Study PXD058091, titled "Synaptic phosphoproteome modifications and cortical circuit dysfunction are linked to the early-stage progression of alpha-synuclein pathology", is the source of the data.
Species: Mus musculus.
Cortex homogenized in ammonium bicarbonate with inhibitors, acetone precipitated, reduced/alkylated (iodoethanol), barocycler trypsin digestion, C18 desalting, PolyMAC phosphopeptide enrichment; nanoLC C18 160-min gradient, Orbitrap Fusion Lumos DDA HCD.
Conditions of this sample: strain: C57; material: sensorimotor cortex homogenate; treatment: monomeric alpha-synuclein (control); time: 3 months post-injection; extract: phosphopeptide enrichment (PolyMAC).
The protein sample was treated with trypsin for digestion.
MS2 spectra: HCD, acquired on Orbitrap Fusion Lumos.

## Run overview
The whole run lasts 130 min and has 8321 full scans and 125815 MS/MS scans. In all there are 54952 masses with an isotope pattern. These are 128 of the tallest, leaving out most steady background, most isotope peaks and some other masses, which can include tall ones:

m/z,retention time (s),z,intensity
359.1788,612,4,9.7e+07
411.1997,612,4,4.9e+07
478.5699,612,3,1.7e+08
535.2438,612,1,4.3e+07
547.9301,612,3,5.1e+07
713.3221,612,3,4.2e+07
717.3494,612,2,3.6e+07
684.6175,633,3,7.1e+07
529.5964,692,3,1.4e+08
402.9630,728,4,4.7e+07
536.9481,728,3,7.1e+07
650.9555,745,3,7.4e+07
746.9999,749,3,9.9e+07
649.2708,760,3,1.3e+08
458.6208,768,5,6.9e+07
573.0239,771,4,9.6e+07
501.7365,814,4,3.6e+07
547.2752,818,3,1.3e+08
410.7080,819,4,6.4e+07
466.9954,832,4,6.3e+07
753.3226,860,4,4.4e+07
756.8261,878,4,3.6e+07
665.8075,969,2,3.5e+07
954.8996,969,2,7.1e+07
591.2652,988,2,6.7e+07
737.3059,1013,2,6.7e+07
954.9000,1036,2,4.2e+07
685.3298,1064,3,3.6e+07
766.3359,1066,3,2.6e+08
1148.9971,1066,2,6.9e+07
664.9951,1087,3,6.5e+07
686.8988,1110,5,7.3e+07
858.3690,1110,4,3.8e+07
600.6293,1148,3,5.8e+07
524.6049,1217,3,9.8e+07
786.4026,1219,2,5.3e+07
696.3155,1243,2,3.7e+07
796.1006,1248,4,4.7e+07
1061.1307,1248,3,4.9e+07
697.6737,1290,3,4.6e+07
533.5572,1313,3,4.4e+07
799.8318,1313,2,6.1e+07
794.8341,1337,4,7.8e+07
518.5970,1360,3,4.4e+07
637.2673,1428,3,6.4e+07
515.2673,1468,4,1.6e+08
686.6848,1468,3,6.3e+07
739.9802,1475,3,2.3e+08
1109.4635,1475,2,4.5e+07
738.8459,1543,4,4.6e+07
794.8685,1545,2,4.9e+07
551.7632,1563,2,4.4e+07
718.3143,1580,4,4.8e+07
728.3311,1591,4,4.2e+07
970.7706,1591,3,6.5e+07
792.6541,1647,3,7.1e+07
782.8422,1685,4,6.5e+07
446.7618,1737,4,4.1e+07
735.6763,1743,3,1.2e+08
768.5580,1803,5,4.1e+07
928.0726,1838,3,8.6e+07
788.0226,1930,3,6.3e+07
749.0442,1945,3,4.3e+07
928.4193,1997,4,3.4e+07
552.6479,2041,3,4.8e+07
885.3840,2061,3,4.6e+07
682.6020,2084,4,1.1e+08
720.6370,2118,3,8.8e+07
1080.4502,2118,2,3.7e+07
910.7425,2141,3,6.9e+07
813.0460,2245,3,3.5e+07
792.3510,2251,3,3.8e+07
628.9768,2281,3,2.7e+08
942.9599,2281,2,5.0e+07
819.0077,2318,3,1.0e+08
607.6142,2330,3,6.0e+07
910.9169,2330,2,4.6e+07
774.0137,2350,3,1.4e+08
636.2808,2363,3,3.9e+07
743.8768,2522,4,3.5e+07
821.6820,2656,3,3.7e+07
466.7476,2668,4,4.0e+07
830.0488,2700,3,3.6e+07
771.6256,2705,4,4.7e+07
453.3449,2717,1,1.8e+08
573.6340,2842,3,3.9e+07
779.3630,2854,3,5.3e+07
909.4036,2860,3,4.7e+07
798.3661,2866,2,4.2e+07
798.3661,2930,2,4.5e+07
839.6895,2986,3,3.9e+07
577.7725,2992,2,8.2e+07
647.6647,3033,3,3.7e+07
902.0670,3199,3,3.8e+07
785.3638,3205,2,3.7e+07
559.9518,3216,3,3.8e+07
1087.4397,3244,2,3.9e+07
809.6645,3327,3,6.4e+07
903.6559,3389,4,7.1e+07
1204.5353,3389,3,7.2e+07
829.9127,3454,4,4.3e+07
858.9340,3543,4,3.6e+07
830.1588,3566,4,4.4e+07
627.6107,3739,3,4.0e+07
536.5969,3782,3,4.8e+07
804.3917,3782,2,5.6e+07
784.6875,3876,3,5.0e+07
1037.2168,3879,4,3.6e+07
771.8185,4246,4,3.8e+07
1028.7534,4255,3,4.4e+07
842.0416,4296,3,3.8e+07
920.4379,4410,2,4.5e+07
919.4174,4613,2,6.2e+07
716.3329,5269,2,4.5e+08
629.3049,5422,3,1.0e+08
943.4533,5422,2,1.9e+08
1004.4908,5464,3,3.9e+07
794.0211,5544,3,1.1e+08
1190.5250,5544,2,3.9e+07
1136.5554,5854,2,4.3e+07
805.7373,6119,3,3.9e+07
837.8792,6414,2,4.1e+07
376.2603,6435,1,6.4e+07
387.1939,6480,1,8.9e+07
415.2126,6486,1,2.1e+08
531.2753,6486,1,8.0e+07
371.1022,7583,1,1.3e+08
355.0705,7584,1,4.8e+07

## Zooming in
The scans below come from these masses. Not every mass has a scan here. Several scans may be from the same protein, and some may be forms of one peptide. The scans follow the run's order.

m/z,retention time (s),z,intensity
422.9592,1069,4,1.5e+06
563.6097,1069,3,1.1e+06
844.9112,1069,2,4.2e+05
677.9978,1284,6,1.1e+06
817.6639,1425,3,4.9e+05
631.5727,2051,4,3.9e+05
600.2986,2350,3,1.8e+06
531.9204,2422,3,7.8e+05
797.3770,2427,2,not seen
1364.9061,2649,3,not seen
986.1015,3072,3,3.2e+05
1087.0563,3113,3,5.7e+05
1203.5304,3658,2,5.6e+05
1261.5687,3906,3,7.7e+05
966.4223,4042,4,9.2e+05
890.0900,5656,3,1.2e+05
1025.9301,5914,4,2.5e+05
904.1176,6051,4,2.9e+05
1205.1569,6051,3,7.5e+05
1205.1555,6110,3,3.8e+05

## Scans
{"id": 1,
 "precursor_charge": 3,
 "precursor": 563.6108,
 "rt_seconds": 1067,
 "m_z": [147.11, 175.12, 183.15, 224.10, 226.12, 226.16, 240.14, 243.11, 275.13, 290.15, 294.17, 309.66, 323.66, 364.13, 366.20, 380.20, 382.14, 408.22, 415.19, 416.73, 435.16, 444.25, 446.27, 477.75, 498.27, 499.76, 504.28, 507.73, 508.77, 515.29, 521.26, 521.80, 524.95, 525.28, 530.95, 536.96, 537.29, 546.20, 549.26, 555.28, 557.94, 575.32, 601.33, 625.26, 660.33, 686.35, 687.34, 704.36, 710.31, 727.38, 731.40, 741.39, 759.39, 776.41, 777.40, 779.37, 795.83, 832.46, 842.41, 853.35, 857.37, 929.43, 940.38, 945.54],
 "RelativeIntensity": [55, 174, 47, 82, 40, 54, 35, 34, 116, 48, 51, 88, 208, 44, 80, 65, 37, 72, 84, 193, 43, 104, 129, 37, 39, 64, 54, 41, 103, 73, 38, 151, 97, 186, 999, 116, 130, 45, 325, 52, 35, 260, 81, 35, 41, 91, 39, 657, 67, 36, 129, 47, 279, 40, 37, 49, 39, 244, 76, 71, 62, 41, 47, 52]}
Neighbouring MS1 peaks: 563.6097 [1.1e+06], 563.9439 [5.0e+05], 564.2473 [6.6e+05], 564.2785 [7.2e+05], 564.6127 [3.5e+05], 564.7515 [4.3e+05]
Fragment matches:
| m/z | ion |
|---|---|
| 530.95 | precursor-98^3 |
| 704.36 | y6 |
| 549.26 | b5-98 |
| 759.39 | b7-98 |
| 575.32 | y5 |
| 832.46 | y7 |
| 323.66 | b6-98^2 |
| 416.73 | y7^2 |
| 175.12 | y1 |
| 521.80 | y9^2 |
| 446.27 | y4 |
| 275.13 | b5-98^2 |
| 444.25 | b8-98^2 |
| 508.77 | b9-98^2 |
| 686.35 | y6-18 |
| 408.22 | y7-17^2 |
| 380.20 | b7-98^2 |
| 857.37 | b7 |
| 945.54 | y8 |
| 294.17 | b2 |
| 557.94 | precursor-17^3 |
Best match: HREGS[Phospho]PLKEESLAR [almost certain, 99%]
Source protein: Ermin (Ermn, Q5EBJ4)

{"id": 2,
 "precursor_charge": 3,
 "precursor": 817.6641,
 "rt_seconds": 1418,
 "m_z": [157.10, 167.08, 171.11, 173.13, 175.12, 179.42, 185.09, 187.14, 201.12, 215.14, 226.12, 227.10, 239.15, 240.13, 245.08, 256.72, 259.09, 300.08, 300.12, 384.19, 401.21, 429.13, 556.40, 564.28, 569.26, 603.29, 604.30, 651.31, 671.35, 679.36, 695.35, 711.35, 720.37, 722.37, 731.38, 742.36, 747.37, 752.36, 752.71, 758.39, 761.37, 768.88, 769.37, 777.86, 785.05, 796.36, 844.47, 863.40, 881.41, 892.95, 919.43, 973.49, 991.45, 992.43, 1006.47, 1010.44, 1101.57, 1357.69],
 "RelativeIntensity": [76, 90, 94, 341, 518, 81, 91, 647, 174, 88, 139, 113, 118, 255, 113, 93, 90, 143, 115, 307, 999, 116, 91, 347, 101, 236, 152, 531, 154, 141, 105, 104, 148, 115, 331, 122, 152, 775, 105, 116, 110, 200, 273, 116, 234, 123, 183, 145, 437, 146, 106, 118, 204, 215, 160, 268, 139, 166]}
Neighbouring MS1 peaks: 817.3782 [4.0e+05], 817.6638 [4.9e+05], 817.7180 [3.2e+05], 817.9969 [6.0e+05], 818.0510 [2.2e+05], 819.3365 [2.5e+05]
Fragment matches:
| m/z | ion |
|---|---|
| 401.21 | y3 |
| 752.36 | y6 |
| 187.14 | a2 |
| 651.31 | y5 |
| 175.12 | y1 |
| 881.41 | y7 |
| 564.28 | y4 |
| 384.19 | y3-17 |
| 769.37 | b7-17 |
| 1010.44 | y8 |
| 992.43 | y8-18 |
| 863.40 | y7-18 |
| 227.10 | internal PE |
| 245.08 | internal DE |
| 259.09 | internal EE |
| 215.14 | b2 |
Best match: TLQKEADEEDS[Phospho]DEETSYPER [more likely than not, 80%]; or T[Phospho]LQKEADEEDSDEETSYPER [less likely, 5%]
These differ only in where the modification sits.
Source protein: Mitochondrial transcription rescue factor 1 (Mtres1, Q9CQF4)

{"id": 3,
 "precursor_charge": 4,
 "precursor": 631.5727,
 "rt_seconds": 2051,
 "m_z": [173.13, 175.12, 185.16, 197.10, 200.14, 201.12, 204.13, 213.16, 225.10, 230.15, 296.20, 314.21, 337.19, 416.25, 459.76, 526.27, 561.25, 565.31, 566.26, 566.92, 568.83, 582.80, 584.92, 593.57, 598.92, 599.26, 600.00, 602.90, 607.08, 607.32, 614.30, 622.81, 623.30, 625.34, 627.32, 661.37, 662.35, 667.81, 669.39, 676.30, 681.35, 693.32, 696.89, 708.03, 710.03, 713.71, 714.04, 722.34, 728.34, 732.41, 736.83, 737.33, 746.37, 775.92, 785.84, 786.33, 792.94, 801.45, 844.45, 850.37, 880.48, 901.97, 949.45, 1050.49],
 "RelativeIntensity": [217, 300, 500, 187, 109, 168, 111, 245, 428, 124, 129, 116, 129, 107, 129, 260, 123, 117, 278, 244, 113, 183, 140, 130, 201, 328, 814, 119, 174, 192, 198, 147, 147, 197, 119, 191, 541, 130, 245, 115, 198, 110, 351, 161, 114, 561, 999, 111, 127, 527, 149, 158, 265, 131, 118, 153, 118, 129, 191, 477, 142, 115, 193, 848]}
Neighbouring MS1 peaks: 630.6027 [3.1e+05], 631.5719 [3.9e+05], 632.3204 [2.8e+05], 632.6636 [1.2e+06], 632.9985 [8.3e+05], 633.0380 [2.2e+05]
Fragment matches:
| m/z | ion |
|---|---|
| 732.41 | y14^2 |
| 696.89 | y13^2 |
| 175.12 | y1 |
| 566.26 | b11^2 |
| 746.37 | y21^3 |
| 661.37 | y12^2 |
| 844.45 | y16^2 |
| 607.08 | precursor-98^4 |
| 337.19 | y6^2 |
| 627.32 | precursor-17^4 |
| 901.97 | y17^2 |
| 568.83 | y10^2 |
Best match: GTKPGS[Phospho]LDSHAAGQPLPRPSVSQR [about even, 50%]; or GT[Phospho]KPGSLDSHAAGQPLPRPSVSQR [less likely, 35%]
These differ only in where the modification sits.
Source protein: 1-phosphatidylinositol 4,5-bisphosphate phosphodiesterase eta-2 (Plch2, A2AP18)

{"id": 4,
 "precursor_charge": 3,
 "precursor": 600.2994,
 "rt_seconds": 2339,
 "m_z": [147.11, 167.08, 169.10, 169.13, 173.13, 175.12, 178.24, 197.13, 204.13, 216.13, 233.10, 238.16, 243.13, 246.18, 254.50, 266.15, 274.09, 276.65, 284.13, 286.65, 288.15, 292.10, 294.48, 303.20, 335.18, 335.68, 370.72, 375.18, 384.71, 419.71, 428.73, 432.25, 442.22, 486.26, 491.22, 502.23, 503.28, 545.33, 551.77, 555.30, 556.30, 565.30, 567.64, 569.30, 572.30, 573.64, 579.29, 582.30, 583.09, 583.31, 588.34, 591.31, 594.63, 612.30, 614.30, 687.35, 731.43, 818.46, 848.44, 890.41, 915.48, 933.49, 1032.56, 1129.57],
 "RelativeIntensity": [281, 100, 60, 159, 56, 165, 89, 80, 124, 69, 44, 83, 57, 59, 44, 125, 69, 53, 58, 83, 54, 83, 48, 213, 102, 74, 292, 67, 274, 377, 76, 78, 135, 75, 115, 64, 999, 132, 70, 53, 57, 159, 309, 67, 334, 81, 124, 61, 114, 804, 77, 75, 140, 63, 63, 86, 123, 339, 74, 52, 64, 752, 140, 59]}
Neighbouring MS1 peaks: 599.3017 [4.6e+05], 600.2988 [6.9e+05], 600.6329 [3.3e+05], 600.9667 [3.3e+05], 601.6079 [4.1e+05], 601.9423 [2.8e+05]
Fragment matches:
| m/z | ion |
|---|---|
| 503.28 | b4 |
| 933.49 | y9 |
| 818.46 | y8 |
| 572.30 | b5-98 |
| 567.64 | precursor-98^3 |
| 147.11 | y1 |
| 384.71 | b7-98^2 |
| 303.20 | y3 |
| 169.13 | internal PV-28 |
| 565.30 | y11^2 |
| 594.63 | precursor-17^3 |
| 1032.56 | y10 |
| 442.22 | b8-98^2 |
| 545.33 | y5 |
| 731.43 | y7 |
| 491.22 | b8^2 |
| 335.18 | b6-98^2 |
| 286.65 | b5-98^2 |
| 197.13 | internal PV |
| 432.25 | y4 |
| 486.26 | b4-17 |
| 216.13 | internal SK |
| 375.18 | b3 |
| 915.48 | y9-18 |
| 246.18 | y2 |
| 556.30 | y11-18^2 |
| 243.13 | b4-18^2 |
| 288.15 | b2 |
Best match: RMSKS[Phospho]PVDSSVLEGVK [almost certain, 98%]
Source protein: PEX5-related protein (Pex5l, Q8C437)

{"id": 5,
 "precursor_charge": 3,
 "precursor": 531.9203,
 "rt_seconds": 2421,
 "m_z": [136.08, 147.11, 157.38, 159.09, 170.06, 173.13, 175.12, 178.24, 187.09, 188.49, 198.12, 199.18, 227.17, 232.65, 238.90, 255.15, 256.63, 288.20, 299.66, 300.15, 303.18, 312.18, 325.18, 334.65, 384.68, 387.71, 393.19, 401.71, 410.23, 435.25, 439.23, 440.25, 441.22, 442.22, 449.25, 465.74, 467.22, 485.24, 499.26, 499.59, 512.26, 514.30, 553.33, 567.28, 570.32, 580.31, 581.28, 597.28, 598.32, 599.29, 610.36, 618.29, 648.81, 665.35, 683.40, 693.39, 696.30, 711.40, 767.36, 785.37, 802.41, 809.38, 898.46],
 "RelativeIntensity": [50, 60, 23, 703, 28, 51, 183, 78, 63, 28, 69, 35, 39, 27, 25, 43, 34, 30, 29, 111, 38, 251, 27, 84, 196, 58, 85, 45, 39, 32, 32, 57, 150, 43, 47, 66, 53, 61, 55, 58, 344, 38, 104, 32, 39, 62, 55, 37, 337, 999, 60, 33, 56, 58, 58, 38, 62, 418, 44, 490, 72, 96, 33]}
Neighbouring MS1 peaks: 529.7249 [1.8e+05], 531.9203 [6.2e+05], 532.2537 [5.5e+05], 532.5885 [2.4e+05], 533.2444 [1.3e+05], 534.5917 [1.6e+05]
Fragment matches:
| m/z | ion |
|---|---|
| 599.29 | y5 |
| 159.09 | Imm-W |
| 785.37 | y6 |
| 711.40 | b7-98 |
| 512.26 | y4 |
| 598.32 | b6-98 |
| 312.18 | y2 |
| 384.68 | y6-17^2 |
| 175.12 | y1 |
| 441.22 | y3 |
| 300.15 | y5^2 |
| 809.38 | b7 |
| 393.19 | y6^2 |
| 696.30 | b6 |
| 485.24 | b5-98 |
| 499.59 | precursor-98^3 13C |
| 499.26 | precursor-98^3 |
| 581.28 | y5-18 |
| 449.25 | b8-98^2 |
| 767.36 | y6-18 |
| 227.17 | internal LL |
| 199.18 | internal LL-28 |
| 256.63 | y4^2 |
| 898.46 | y7 |
| 299.66 | b6-98^2 |
Best match: T[Phospho]GSKELLWSAEHR [more likely than not, 65%]; or TGS[Phospho]KELLWSAEHR [less likely, 35%]
These differ only in where the modification sits.
Source protein: PEX5-related protein (Pex5l, Q8C437)

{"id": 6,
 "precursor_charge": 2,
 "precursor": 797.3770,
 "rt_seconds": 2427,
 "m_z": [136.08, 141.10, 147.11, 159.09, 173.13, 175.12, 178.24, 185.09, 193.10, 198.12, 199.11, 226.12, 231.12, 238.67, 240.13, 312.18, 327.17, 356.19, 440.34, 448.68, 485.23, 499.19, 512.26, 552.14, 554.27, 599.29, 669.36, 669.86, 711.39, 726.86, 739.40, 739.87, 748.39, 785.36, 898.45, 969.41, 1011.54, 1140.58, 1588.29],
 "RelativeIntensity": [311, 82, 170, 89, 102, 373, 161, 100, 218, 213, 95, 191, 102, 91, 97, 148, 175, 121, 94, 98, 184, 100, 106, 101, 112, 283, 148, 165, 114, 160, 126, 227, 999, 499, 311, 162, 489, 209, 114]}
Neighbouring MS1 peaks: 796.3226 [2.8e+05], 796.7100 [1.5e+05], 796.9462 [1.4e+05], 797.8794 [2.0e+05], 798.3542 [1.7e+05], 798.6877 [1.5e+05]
Fragment matches:
| m/z | ion |
|---|---|
| 748.39 | precursor-98^2 |
| 785.36 | y6 |
| 1011.54 | y8 |
| 175.12 | y1 |
| 898.45 | y7 |
| 599.29 | y5 |
| 1140.58 | y9 |
| 485.23 | b5-98 |
| 669.86 | y11-98^2 13C |
| 312.18 | y2 |
| 669.36 | y11-98^2 |
| 356.19 | b4-98 |
| 711.39 | b7-98 |
| 512.26 | y4 |
| 159.09 | Imm-W |
Best match: TGS[Phospho]KELLWSAEHR [highly likely, 85%]; or T[Phospho]GSKELLWSAEHR [less likely, 15%]
These differ only in where the modification sits.
Source protein: PEX5-related protein (Pex5l, Q8C437)

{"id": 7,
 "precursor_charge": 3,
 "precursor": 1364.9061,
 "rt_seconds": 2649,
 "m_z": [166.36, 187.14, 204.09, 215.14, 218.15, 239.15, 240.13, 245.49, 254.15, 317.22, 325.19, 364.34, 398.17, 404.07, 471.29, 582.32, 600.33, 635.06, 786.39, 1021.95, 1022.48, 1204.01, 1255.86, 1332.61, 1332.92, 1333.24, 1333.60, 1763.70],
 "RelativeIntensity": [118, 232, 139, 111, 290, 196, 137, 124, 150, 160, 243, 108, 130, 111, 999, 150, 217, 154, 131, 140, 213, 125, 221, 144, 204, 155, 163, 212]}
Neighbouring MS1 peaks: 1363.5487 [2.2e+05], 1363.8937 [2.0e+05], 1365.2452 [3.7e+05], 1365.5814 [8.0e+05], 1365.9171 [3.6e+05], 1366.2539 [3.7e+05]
Fragment matches:
| m/z | ion |
|---|---|
| 471.29 | b4 |
| 218.15 | y2 |
| 325.19 | b3-18 |
| 187.14 | a2 |
| 600.33 | b5 |
| 317.22 | y3 |
| 582.32 | b5-18 |
| 254.15 | internal PGV |
| 786.39 | b7 |
| 215.14 | b2 |
Best match: TLQKEADEEDSDEETSYPERSEQEEELES[Phospho]EPGVAK [less likely, 15%]; or TLQKEADEEDSDEETSYPERS[Phospho]EQEEELESEPGVAK [less likely, 10%]; or TLQKEADEEDSDEETS[Phospho]YPERSEQEEELESEPGVAK [less likely, 10%]; or TLQKEADEEDS[Phospho]DEETSYPERSEQEEELESEPGVAK [less likely, 10%]
These differ only in where the modification sits.
Source protein: Mitochondrial transcription rescue factor 1 (Mtres1, Q9CQF4), if the peptide is right

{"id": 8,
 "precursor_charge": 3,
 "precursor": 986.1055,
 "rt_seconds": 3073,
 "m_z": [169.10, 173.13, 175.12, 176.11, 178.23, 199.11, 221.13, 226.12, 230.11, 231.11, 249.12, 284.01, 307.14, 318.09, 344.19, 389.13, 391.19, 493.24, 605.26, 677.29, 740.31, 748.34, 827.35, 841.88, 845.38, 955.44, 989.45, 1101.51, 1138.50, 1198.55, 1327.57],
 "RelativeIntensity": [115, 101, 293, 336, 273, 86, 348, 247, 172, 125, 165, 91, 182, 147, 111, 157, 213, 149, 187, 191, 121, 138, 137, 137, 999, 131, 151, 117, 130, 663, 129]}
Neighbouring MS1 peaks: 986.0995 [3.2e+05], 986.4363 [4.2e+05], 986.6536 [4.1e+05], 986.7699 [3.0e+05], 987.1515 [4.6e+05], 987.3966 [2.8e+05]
Fragment matches:
| m/z | ion |
|---|---|
| 845.38 | y9 |
| 1198.55 | y12 |
| 221.13 | a2 |
| 175.12 | y1 |
| 226.12 | internal PQ |
| 391.19 | y3 |
| 677.29 | y7 |
| 249.12 | b2 |
| 389.13 | internal DSDA |
| 318.09 | internal DSD |
| 748.34 | y8 |
| 827.35 | y9-18 |
| 955.44 | y10-18 |
| 1327.57 | y13 |
| 231.11 | b2-18 |
| 1101.51 | y11 |
| 169.10 | internal PA |
| 344.19 | b3-18 |
Best match: FTIDSDAISASS[Phospho]PEKEPQQPAGGGDTDR [about even, 50%]; or FTIDSDAISAS[Phospho]SPEKEPQQPAGGGDTDR [less likely, 15%]; or FTIDSDAIS[Phospho]ASSPEKEPQQPAGGGDTDR [less likely, 10%]; or FTIDS[Phospho]DAISASSPEKEPQQPAGGGDTDR [less likely, 10%]
These differ only in where the modification sits.
Source protein: Rho guanine nucleotide exchange factor TIAM1 (Tiam1, Q60610)

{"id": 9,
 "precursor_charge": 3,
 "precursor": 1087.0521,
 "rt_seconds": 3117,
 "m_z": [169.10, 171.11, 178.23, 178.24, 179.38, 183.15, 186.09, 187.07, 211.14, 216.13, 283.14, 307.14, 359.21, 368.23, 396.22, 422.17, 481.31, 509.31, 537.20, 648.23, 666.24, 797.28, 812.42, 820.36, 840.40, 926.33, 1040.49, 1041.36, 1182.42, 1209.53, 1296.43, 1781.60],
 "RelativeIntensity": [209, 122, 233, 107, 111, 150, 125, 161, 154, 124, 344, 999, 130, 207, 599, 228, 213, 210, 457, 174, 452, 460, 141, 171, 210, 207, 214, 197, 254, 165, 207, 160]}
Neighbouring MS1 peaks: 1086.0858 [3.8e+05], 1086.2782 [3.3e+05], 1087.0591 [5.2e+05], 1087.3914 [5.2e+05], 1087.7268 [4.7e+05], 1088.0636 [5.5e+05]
Fragment matches:
| m/z | ion |
|---|---|
| 307.14 | y2 |
| 396.22 | b4 |
| 797.28 | y6 |
| 537.20 | y4 |
| 666.24 | y5 |
| 283.14 | internal PAN |
| 422.17 | y3 |
| 1040.49 | b10 |
| 481.31 | a5 |
| 509.31 | b5 |
| 840.40 | b8 |
| 169.10 | internal PA |
| 1296.43 | y11-98 |
| 368.23 | a4 |
| 926.33 | y7 |
| 1041.36 | y8 |
| 648.23 | y5-18 |
| 1209.53 | b12-17 |
| 187.07 | internal DA |
| 211.14 | b2 |
| 183.15 | a2 |
| 812.42 | a8 |
| 186.09 | internal AN |
Best match: LPANISEDAEEGEVS[Phospho]DEDS[Phospho]ADEMEDDC[Carbamidomethyl]K [highly likely, 90%]
Source protein: 1-phosphatidylinositol 4,5-bisphosphate phosphodiesterase eta-2 (Plch2, A2AP18)

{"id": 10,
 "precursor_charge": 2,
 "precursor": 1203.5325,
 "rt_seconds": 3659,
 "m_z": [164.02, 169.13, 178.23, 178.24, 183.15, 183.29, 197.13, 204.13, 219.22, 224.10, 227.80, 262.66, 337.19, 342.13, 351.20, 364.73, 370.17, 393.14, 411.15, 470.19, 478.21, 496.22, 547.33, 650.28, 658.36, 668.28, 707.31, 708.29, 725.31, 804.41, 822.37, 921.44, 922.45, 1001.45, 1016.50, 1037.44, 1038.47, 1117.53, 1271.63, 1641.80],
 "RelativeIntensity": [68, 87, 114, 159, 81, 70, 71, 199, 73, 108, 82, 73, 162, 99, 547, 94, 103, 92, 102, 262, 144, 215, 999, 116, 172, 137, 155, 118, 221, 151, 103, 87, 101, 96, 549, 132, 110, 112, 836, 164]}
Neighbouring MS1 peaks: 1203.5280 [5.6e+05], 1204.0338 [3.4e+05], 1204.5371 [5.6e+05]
Fragment matches:
| m/z | ion |
|---|---|
| 547.33 | y5 |
| 1271.63 | y12 |
| 1016.50 | y9 |
| 351.20 | y3 |
| 470.19 | internal PDEQ |
| 204.13 | y2 |
| 668.28 | b7-98 |
| 370.17 | internal PGSQ |
| 822.37 | b9-98 |
| 411.15 | b4-18 |
| 342.13 | internal PDE |
| 169.13 | internal PV-28 |
| 197.13 | internal PV |
Best match: EDSPLGS[Phospho]PGSQPGTPDEQPVFGK [more likely than not, 65%]; or EDS[Phospho]PLGSPGSQPGTPDEQPVFGK [less likely, 15%]; or EDSPLGSPGS[Phospho]QPGTPDEQPVFGK [less likely, 10%]
These differ only in where the modification sits.
Source protein: Ermin (Ermn, Q5EBJ4)

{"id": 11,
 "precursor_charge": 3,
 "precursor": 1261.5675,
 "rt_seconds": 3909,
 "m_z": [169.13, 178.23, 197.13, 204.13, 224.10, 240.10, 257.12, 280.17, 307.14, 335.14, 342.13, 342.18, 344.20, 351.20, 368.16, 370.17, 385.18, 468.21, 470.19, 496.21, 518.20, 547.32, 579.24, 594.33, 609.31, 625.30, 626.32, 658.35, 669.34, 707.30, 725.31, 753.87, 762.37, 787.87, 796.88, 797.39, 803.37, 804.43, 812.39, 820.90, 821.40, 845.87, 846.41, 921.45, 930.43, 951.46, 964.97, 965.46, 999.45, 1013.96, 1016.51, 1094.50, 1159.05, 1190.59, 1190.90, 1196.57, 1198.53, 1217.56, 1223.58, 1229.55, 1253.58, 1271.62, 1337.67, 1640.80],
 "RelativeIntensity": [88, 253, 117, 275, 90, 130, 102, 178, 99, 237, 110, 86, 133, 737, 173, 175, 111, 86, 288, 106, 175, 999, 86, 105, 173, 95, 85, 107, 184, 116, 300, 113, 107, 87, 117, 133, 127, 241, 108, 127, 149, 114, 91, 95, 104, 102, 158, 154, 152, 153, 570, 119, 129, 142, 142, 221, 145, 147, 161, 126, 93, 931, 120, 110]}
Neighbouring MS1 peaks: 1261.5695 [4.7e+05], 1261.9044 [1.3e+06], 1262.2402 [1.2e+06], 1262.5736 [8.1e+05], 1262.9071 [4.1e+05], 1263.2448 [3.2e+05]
Fragment matches:
| m/z | ion |
|---|---|
| 547.32 | y5 |
| 1271.62 | y12 |
| 351.20 | y3 |
| 1016.51 | y9 |
| 470.19 | internal PDEQ |
| 204.13 | y2 |
| 804.43 | y7 |
| 370.17 | internal PGSQ |
| 821.40 | y16^2 13C |
| 344.20 | internal PVF |
| 820.90 | y16^2 |
| 845.87 | b15-98^2 |
| 342.13 | internal PDE |
| 1640.80 | y16 |
| 812.39 | y16-17^2 |
| 658.35 | y6-17 |
| 762.37 | b14-98^2 |
| 594.33 | b6-98 |
| 468.21 | internal PGTPD |
Best match: EGS[Phospho]PLKEESLAREDS[Phospho]PLGSPGSQPGTPDEQPVFGK [more likely than not, 75%]; or EGSPLKEES[Phospho]LAREDS[Phospho]PLGSPGSQPGTPDEQPVFGK [less likely, 10%]
These differ only in where the modification sits.
Source protein: Ermin (Ermn, Q5EBJ4)

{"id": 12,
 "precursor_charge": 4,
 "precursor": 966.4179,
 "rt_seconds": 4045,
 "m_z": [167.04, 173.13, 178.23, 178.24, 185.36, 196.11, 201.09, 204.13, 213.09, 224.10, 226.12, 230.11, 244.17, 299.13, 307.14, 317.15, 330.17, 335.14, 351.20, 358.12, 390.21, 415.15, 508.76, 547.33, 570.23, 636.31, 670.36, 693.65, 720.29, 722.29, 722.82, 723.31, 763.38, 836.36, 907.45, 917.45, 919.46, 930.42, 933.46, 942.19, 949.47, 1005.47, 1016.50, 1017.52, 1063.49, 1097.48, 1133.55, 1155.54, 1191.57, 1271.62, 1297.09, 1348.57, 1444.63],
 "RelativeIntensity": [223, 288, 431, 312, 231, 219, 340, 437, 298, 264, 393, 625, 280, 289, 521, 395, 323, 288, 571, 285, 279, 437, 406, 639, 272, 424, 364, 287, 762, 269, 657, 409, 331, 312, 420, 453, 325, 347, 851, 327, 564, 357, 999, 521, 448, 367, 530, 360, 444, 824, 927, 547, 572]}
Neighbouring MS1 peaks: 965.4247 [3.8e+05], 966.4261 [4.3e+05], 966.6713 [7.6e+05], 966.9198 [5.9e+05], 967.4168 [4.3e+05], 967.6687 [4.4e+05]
Fragment matches:
| m/z | ion |
|---|---|
| 1016.50 | y9 |
| 1271.62 | y12 |
| 547.33 | y5 |
| 351.20 | y3 |
| 1348.57 | y25-17^2 |
| 204.13 | y2 |
| 636.31 | y12^2 |
| 508.76 | y9^2 |
| 763.38 | y15-18^2 |
| 919.46 | y8 |
| 330.17 | internal ESL |
Best match: EGS[Phospho]PLKEESLAREDS[Phospho]PLGS[Phospho]PGSQPGTPDEQPVFGK [less likely, 15%]; or EGS[Phospho]PLKEES[Phospho]LAREDS[Phospho]PLGSPGSQPGTPDEQPVFGK [less likely, 10%]; or EGSPLKEES[Phospho]LAREDS[Phospho]PLGS[Phospho]PGSQPGTPDEQPVFGK [less likely, 5%]; or EGS[Phospho]PLKEES[Phospho]LAREDSPLGS[Phospho]PGSQPGTPDEQPVFGK [less likely, 5%]
These differ only in where the modification sits.
Source protein: Ermin (Ermn, Q5EBJ4), if the peptide is right

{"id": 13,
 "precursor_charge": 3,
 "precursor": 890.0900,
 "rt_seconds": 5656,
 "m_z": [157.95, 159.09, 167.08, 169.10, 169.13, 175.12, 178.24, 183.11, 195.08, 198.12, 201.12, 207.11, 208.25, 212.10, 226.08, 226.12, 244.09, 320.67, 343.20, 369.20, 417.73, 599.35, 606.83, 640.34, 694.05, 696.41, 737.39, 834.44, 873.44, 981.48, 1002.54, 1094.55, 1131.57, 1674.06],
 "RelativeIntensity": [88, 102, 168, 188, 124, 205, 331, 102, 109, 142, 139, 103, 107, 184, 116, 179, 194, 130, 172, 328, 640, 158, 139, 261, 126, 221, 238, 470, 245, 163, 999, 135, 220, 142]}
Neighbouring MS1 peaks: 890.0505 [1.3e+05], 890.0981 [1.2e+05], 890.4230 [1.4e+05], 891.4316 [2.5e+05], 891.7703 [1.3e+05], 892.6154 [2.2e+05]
Fragment matches:
| m/z | ion |
|---|---|
| 1002.54 | y10 |
| 417.73 | y8^2 |
| 834.44 | y8 |
| 369.20 | y7^2 |
| 640.34 | y6 |
| 737.39 | y7 |
| 1131.57 | y11 |
| 175.12 | y1 |
| 244.09 | b3-98 |
| 169.10 | internal PA |
| 343.20 | y3 |
| 320.67 | y6^2 |
Best match: SSS[Phospho]LPGTAC[Carbamidomethyl]LEQLLEPAPPPAEPAR [less likely, 30%]; or S[Phospho]SSLPGTAC[Carbamidomethyl]LEQLLEPAPPPAEPAR [less likely, 25%]; or SS[Phospho]SLPGTAC[Carbamidomethyl]LEQLLEPAPPPAEPAR [less likely, 20%]; or SSSLPGT[Phospho]AC[Carbamidomethyl]LEQLLEPAPPPAEPAR [less likely, 10%]
These differ only in where the modification sits.
Source protein: Multiple C2 and transmembrane domain-containing protein 1 (Mctp1, E9PV86)

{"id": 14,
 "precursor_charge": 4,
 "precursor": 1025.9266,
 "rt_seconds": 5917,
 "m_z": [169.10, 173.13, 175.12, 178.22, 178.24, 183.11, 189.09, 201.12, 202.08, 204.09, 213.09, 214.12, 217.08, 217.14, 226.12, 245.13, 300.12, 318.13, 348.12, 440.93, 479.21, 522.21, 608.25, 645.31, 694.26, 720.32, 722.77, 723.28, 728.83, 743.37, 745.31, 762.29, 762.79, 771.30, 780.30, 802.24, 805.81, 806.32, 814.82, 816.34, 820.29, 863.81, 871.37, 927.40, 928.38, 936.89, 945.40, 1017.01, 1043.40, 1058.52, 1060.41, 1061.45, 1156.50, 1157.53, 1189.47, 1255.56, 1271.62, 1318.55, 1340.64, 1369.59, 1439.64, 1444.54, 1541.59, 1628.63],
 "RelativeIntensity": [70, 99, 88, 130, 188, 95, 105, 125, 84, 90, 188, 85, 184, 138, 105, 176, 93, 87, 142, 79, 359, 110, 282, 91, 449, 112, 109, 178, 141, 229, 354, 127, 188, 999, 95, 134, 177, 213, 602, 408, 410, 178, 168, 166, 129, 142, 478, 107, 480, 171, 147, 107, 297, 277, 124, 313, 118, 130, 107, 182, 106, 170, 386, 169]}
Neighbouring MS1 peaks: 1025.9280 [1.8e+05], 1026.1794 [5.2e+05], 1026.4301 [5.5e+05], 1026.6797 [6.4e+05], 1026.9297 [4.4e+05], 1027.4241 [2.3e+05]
Fragment matches:
| m/z | ion |
|---|---|
| 771.30 | y14-98^2 |
| 814.82 | y15-98^2 |
| 1043.40 | b9 |
| 945.40 | y8 |
| 694.26 | y12-98^2 |
| 820.29 | y14^2 |
| 816.34 | y7 |
| 1541.59 | y14-98 |
| 479.21 | y4 |
| 745.31 | y6 |
| 1255.56 | b11 |
| 1156.50 | b10 |
| 608.25 | y5 |
| 743.37 | b7-98 |
| 213.09 | b2-18 |
| 217.08 | internal SE |
| 1369.59 | b12 |
| 863.81 | y15^2 |
| 723.28 | y13-98^2 13C |
| 1058.52 | b10-98 |
| 1444.54 | y13-98 |
| 1628.63 | y15-98 |
| 871.37 | y16-98^2 |
| 1060.41 | y9 |
| 348.12 | internal SEM |
| 936.89 | y17-98^2 |
| 728.83 | b13^2 |
| 928.38 | b8 |
| 201.12 | internal SL |
| 1189.47 | y10 |
| 1271.62 | b12-98 |
| 522.21 | b9^2 |
| 722.77 | y13-98^2 |
| 1017.01 | b19-98^2 |
| 189.09 | internal TS |
| 173.13 | internal SL-28 |
| 183.11 | internal SL-18 |
| 175.12 | y1 |
| 214.12 | internal VN |
| 202.08 | internal NS |
Best match: TETRSS[Phospho]VSDLVNSLTSEMLMLSPGS[Phospho]EEDEAHEGC[Carbamidomethyl]SR [less likely, 35%]; or TETRS[Phospho]SVSDLVNSLTSEMLMLSPGS[Phospho]EEDEAHEGC[Carbamidomethyl]SR [less likely, 30%]; or T[Phospho]ETRSSVSDLVNSLTSEMLMLSPGS[Phospho]EEDEAHEGC[Carbamidomethyl]SR [less likely, 15%]; or TET[Phospho]RSSVSDLVNSLTSEMLMLSPGS[Phospho]EEDEAHEGC[Carbamidomethyl]SR [less likely, 15%]
These differ only in where the modification sits.
Source protein: Isoform 4 of Synaptotagmin-7 (Syt7, Q9R0N7-4) (or a close relative)

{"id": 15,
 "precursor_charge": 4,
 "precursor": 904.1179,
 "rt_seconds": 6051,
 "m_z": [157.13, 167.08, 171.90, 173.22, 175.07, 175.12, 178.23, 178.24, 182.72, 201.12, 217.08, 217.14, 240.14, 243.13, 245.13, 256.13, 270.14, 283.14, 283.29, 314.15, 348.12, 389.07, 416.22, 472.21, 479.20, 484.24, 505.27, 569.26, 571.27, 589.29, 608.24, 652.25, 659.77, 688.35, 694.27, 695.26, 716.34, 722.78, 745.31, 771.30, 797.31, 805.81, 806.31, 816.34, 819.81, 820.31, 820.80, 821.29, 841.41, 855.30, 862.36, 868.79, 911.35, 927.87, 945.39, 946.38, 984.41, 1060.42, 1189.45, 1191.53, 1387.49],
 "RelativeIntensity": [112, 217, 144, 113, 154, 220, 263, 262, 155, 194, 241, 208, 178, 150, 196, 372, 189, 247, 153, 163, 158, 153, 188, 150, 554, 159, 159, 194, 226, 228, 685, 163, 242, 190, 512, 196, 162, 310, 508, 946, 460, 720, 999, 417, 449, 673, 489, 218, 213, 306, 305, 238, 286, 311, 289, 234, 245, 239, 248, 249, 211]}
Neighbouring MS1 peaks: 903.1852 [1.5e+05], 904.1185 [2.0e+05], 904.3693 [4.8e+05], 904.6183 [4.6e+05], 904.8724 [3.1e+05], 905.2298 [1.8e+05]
Fragment matches:
| m/z | ion |
|---|---|
| 771.30 | y14-98^2 |
| 608.24 | y5 |
| 479.20 | y4 |
| 694.27 | y12-98^2 |
| 745.31 | y6 |
| 816.34 | y7 |
| 256.13 | b3-18 |
| 722.78 | y13-98^2 |
| 945.39 | y8 |
| 911.35 | y16-98^2 |
| 1189.45 | y10 |
| 1060.42 | y9 |
| 589.29 | b6 |
| 571.27 | b6-18 |
| 175.12 | y1 |
| 688.35 | b7 |
| 416.22 | internal NSLT |
| 348.12 | internal SEM |
| 175.07 | b2 |
Best match: SSVSDLVNSLTSEMLMLS[Phospho]PGS[Phospho]EEDEAHEGC[Carbamidomethyl]SR [highly likely, 85%]
Source protein: Isoform 4 of Synaptotagmin-7 (Syt7, Q9R0N7-4) (or a close relative)

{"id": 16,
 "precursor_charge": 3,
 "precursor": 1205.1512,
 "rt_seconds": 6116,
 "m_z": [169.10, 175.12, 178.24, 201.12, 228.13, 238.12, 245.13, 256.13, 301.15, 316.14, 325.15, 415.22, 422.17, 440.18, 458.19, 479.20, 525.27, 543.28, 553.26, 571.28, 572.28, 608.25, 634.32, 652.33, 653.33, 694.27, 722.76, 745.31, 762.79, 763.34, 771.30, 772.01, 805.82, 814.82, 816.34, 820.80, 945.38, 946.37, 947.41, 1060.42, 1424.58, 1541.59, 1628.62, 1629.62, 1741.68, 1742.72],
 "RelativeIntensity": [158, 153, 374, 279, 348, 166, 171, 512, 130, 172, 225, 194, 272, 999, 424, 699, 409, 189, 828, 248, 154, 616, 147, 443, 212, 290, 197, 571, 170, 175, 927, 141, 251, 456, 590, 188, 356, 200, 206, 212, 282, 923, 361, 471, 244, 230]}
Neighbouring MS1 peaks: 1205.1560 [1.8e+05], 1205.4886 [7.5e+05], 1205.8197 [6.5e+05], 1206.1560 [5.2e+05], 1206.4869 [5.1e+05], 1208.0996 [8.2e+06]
Fragment matches:
| m/z | ion |
|---|---|
| 771.30 | y14-98^2 |
| 1541.59 | y14-98 |
| 479.20 | y4 |
| 608.25 | y5 |
| 816.34 | y7 |
| 745.31 | y6 |
| 256.13 | b3-18 |
| 1629.62 | y15-98 13C |
| 814.82 | y15-98^2 |
| 458.19 | b5-18 |
| 1628.62 | y15-98 |
| 945.38 | y8 |
| 694.27 | y12-98^2 |
| 201.12 | internal LS |
| 1060.42 | y9 |
| 415.22 | internal VSDL |
| 245.13 | internal ML |
| 175.12 | y1 |
Best match: SSVSDLVNS[Phospho]LTSEMLMLSPGS[Phospho]EEDEAHEGC[Carbamidomethyl]SR [less likely, 20%]; or SS[Phospho]VSDLVNSLTSEMLMLSPGS[Phospho]EEDEAHEGC[Carbamidomethyl]SR [less likely, 15%]; or SSVS[Phospho]DLVNSLTSEMLMLSPGS[Phospho]EEDEAHEGC[Carbamidomethyl]SR [less likely, 15%]; or SSVSDLVNSLTS[Phospho]EMLMLSPGS[Phospho]EEDEAHEGC[Carbamidomethyl]SR [less likely, 15%]
These differ only in where the modification sits.
Source protein: Isoform 4 of Synaptotagmin-7 (Syt7, Q9R0N7-4) (or a close relative), if the peptide is right

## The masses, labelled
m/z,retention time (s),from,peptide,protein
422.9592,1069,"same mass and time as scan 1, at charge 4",HREGS[Phospho]PLKEESLAR,Ermn
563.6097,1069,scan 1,HREGS[Phospho]PLKEESLAR,Ermn
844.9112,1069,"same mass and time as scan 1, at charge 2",HREGS[Phospho]PLKEESLAR,Ermn
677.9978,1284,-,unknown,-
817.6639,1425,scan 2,TLQKEADEEDS[Phospho]DEETSYPER (site uncertain),Mtres1
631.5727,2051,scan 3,GTKPGS[Phospho]LDSHAAGQPLPRPSVSQR (site uncertain),Plch2
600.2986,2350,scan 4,RMSKS[Phospho]PVDSSVLEGVK,Pex5l
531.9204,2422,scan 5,T[Phospho]GSKELLWSAEHR (site uncertain),Pex5l
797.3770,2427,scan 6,TGS[Phospho]KELLWSAEHR (site uncertain),Pex5l
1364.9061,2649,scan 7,TLQKEADEEDSDEETSYPERSEQEEELES[Phospho]EPGVAK (only a guess),"Mtres1, if the peptide is right"
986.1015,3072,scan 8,FTIDSDAISASS[Phospho]PEKEPQQPAGGGDTDR (site uncertain),Tiam1
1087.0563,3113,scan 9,LPANISEDAEEGEVS[Phospho]DEDS[Phospho]ADEMEDDC[Carbamidomethyl]K,Plch2
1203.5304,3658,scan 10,EDSPLGS[Phospho]PGSQPGTPDEQPVFGK (site uncertain),Ermn
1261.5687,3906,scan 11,EGS[Phospho]PLKEESLAREDS[Phospho]PLGSPGSQPGTPDEQPVFGK (site uncertain),Ermn
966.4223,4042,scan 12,EGS[Phospho]PLKEESLAREDS[Phospho]PLGS[Phospho]PGSQPGTPDEQPVFGK (only a guess),"Ermn, if the peptide is right"
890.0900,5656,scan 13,SSS[Phospho]LPGTAC[Carbamidomethyl]LEQLLEPAPPPAEPAR (site uncertain),Mctp1
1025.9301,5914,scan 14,TETRSS[Phospho]VSDLVNSLTSEMLMLSPGS[Phospho]EEDEAHEGC[Carbamidomethyl]SR (site uncertain),Syt7 (or a close relative)
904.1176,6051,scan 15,SSVSDLVNSLTSEMLMLS[Phospho]PGS[Phospho]EEDEAHEGC[Carbamidomethyl]SR,Syt7 (or a close relative)
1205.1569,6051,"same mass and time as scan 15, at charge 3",SSVSDLVNSLTSEMLMLS[Phospho]PGS[Phospho]EEDEAHEGC[Carbamidomethyl]SR,Syt7 (or a close relative)
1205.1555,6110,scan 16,SSVSDLVNS[Phospho]LTSEMLMLSPGS[Phospho]EEDEAHEGC[Carbamidomethyl]SR (only a guess),"Syt7 (or a close relative), if the peptide is right"

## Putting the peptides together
- Scans 1, 10 and 11: 3 peptides of Ermin (Ermn, Q5EBJ4). These scans cover residues 207-243 of its 281 residues. Scan 12 may belong here too.
- Scans 3 and 9: 2 peptides of 1-phosphatidylinositol 4,5-bisphosphate phosphodiesterase eta-2 (Plch2, A2AP18). These scans cover residues 547-574 and 982-1005 of its 1501 residues.
- Scans 4, 5 and 6: 2 peptides of PEX5-related protein (Pex5l, Q8C437). These scans cover residues 144-156 and 384-399 of its 567 residues.
- Scans 14 and 15: 2 peptides of Isoform 4 of Synaptotagmin-7 (Syt7, Q9R0N7-4). These scans cover residues 262-297 of its 567 residues. Each could also come from a close relative. Scan 16 may belong here too.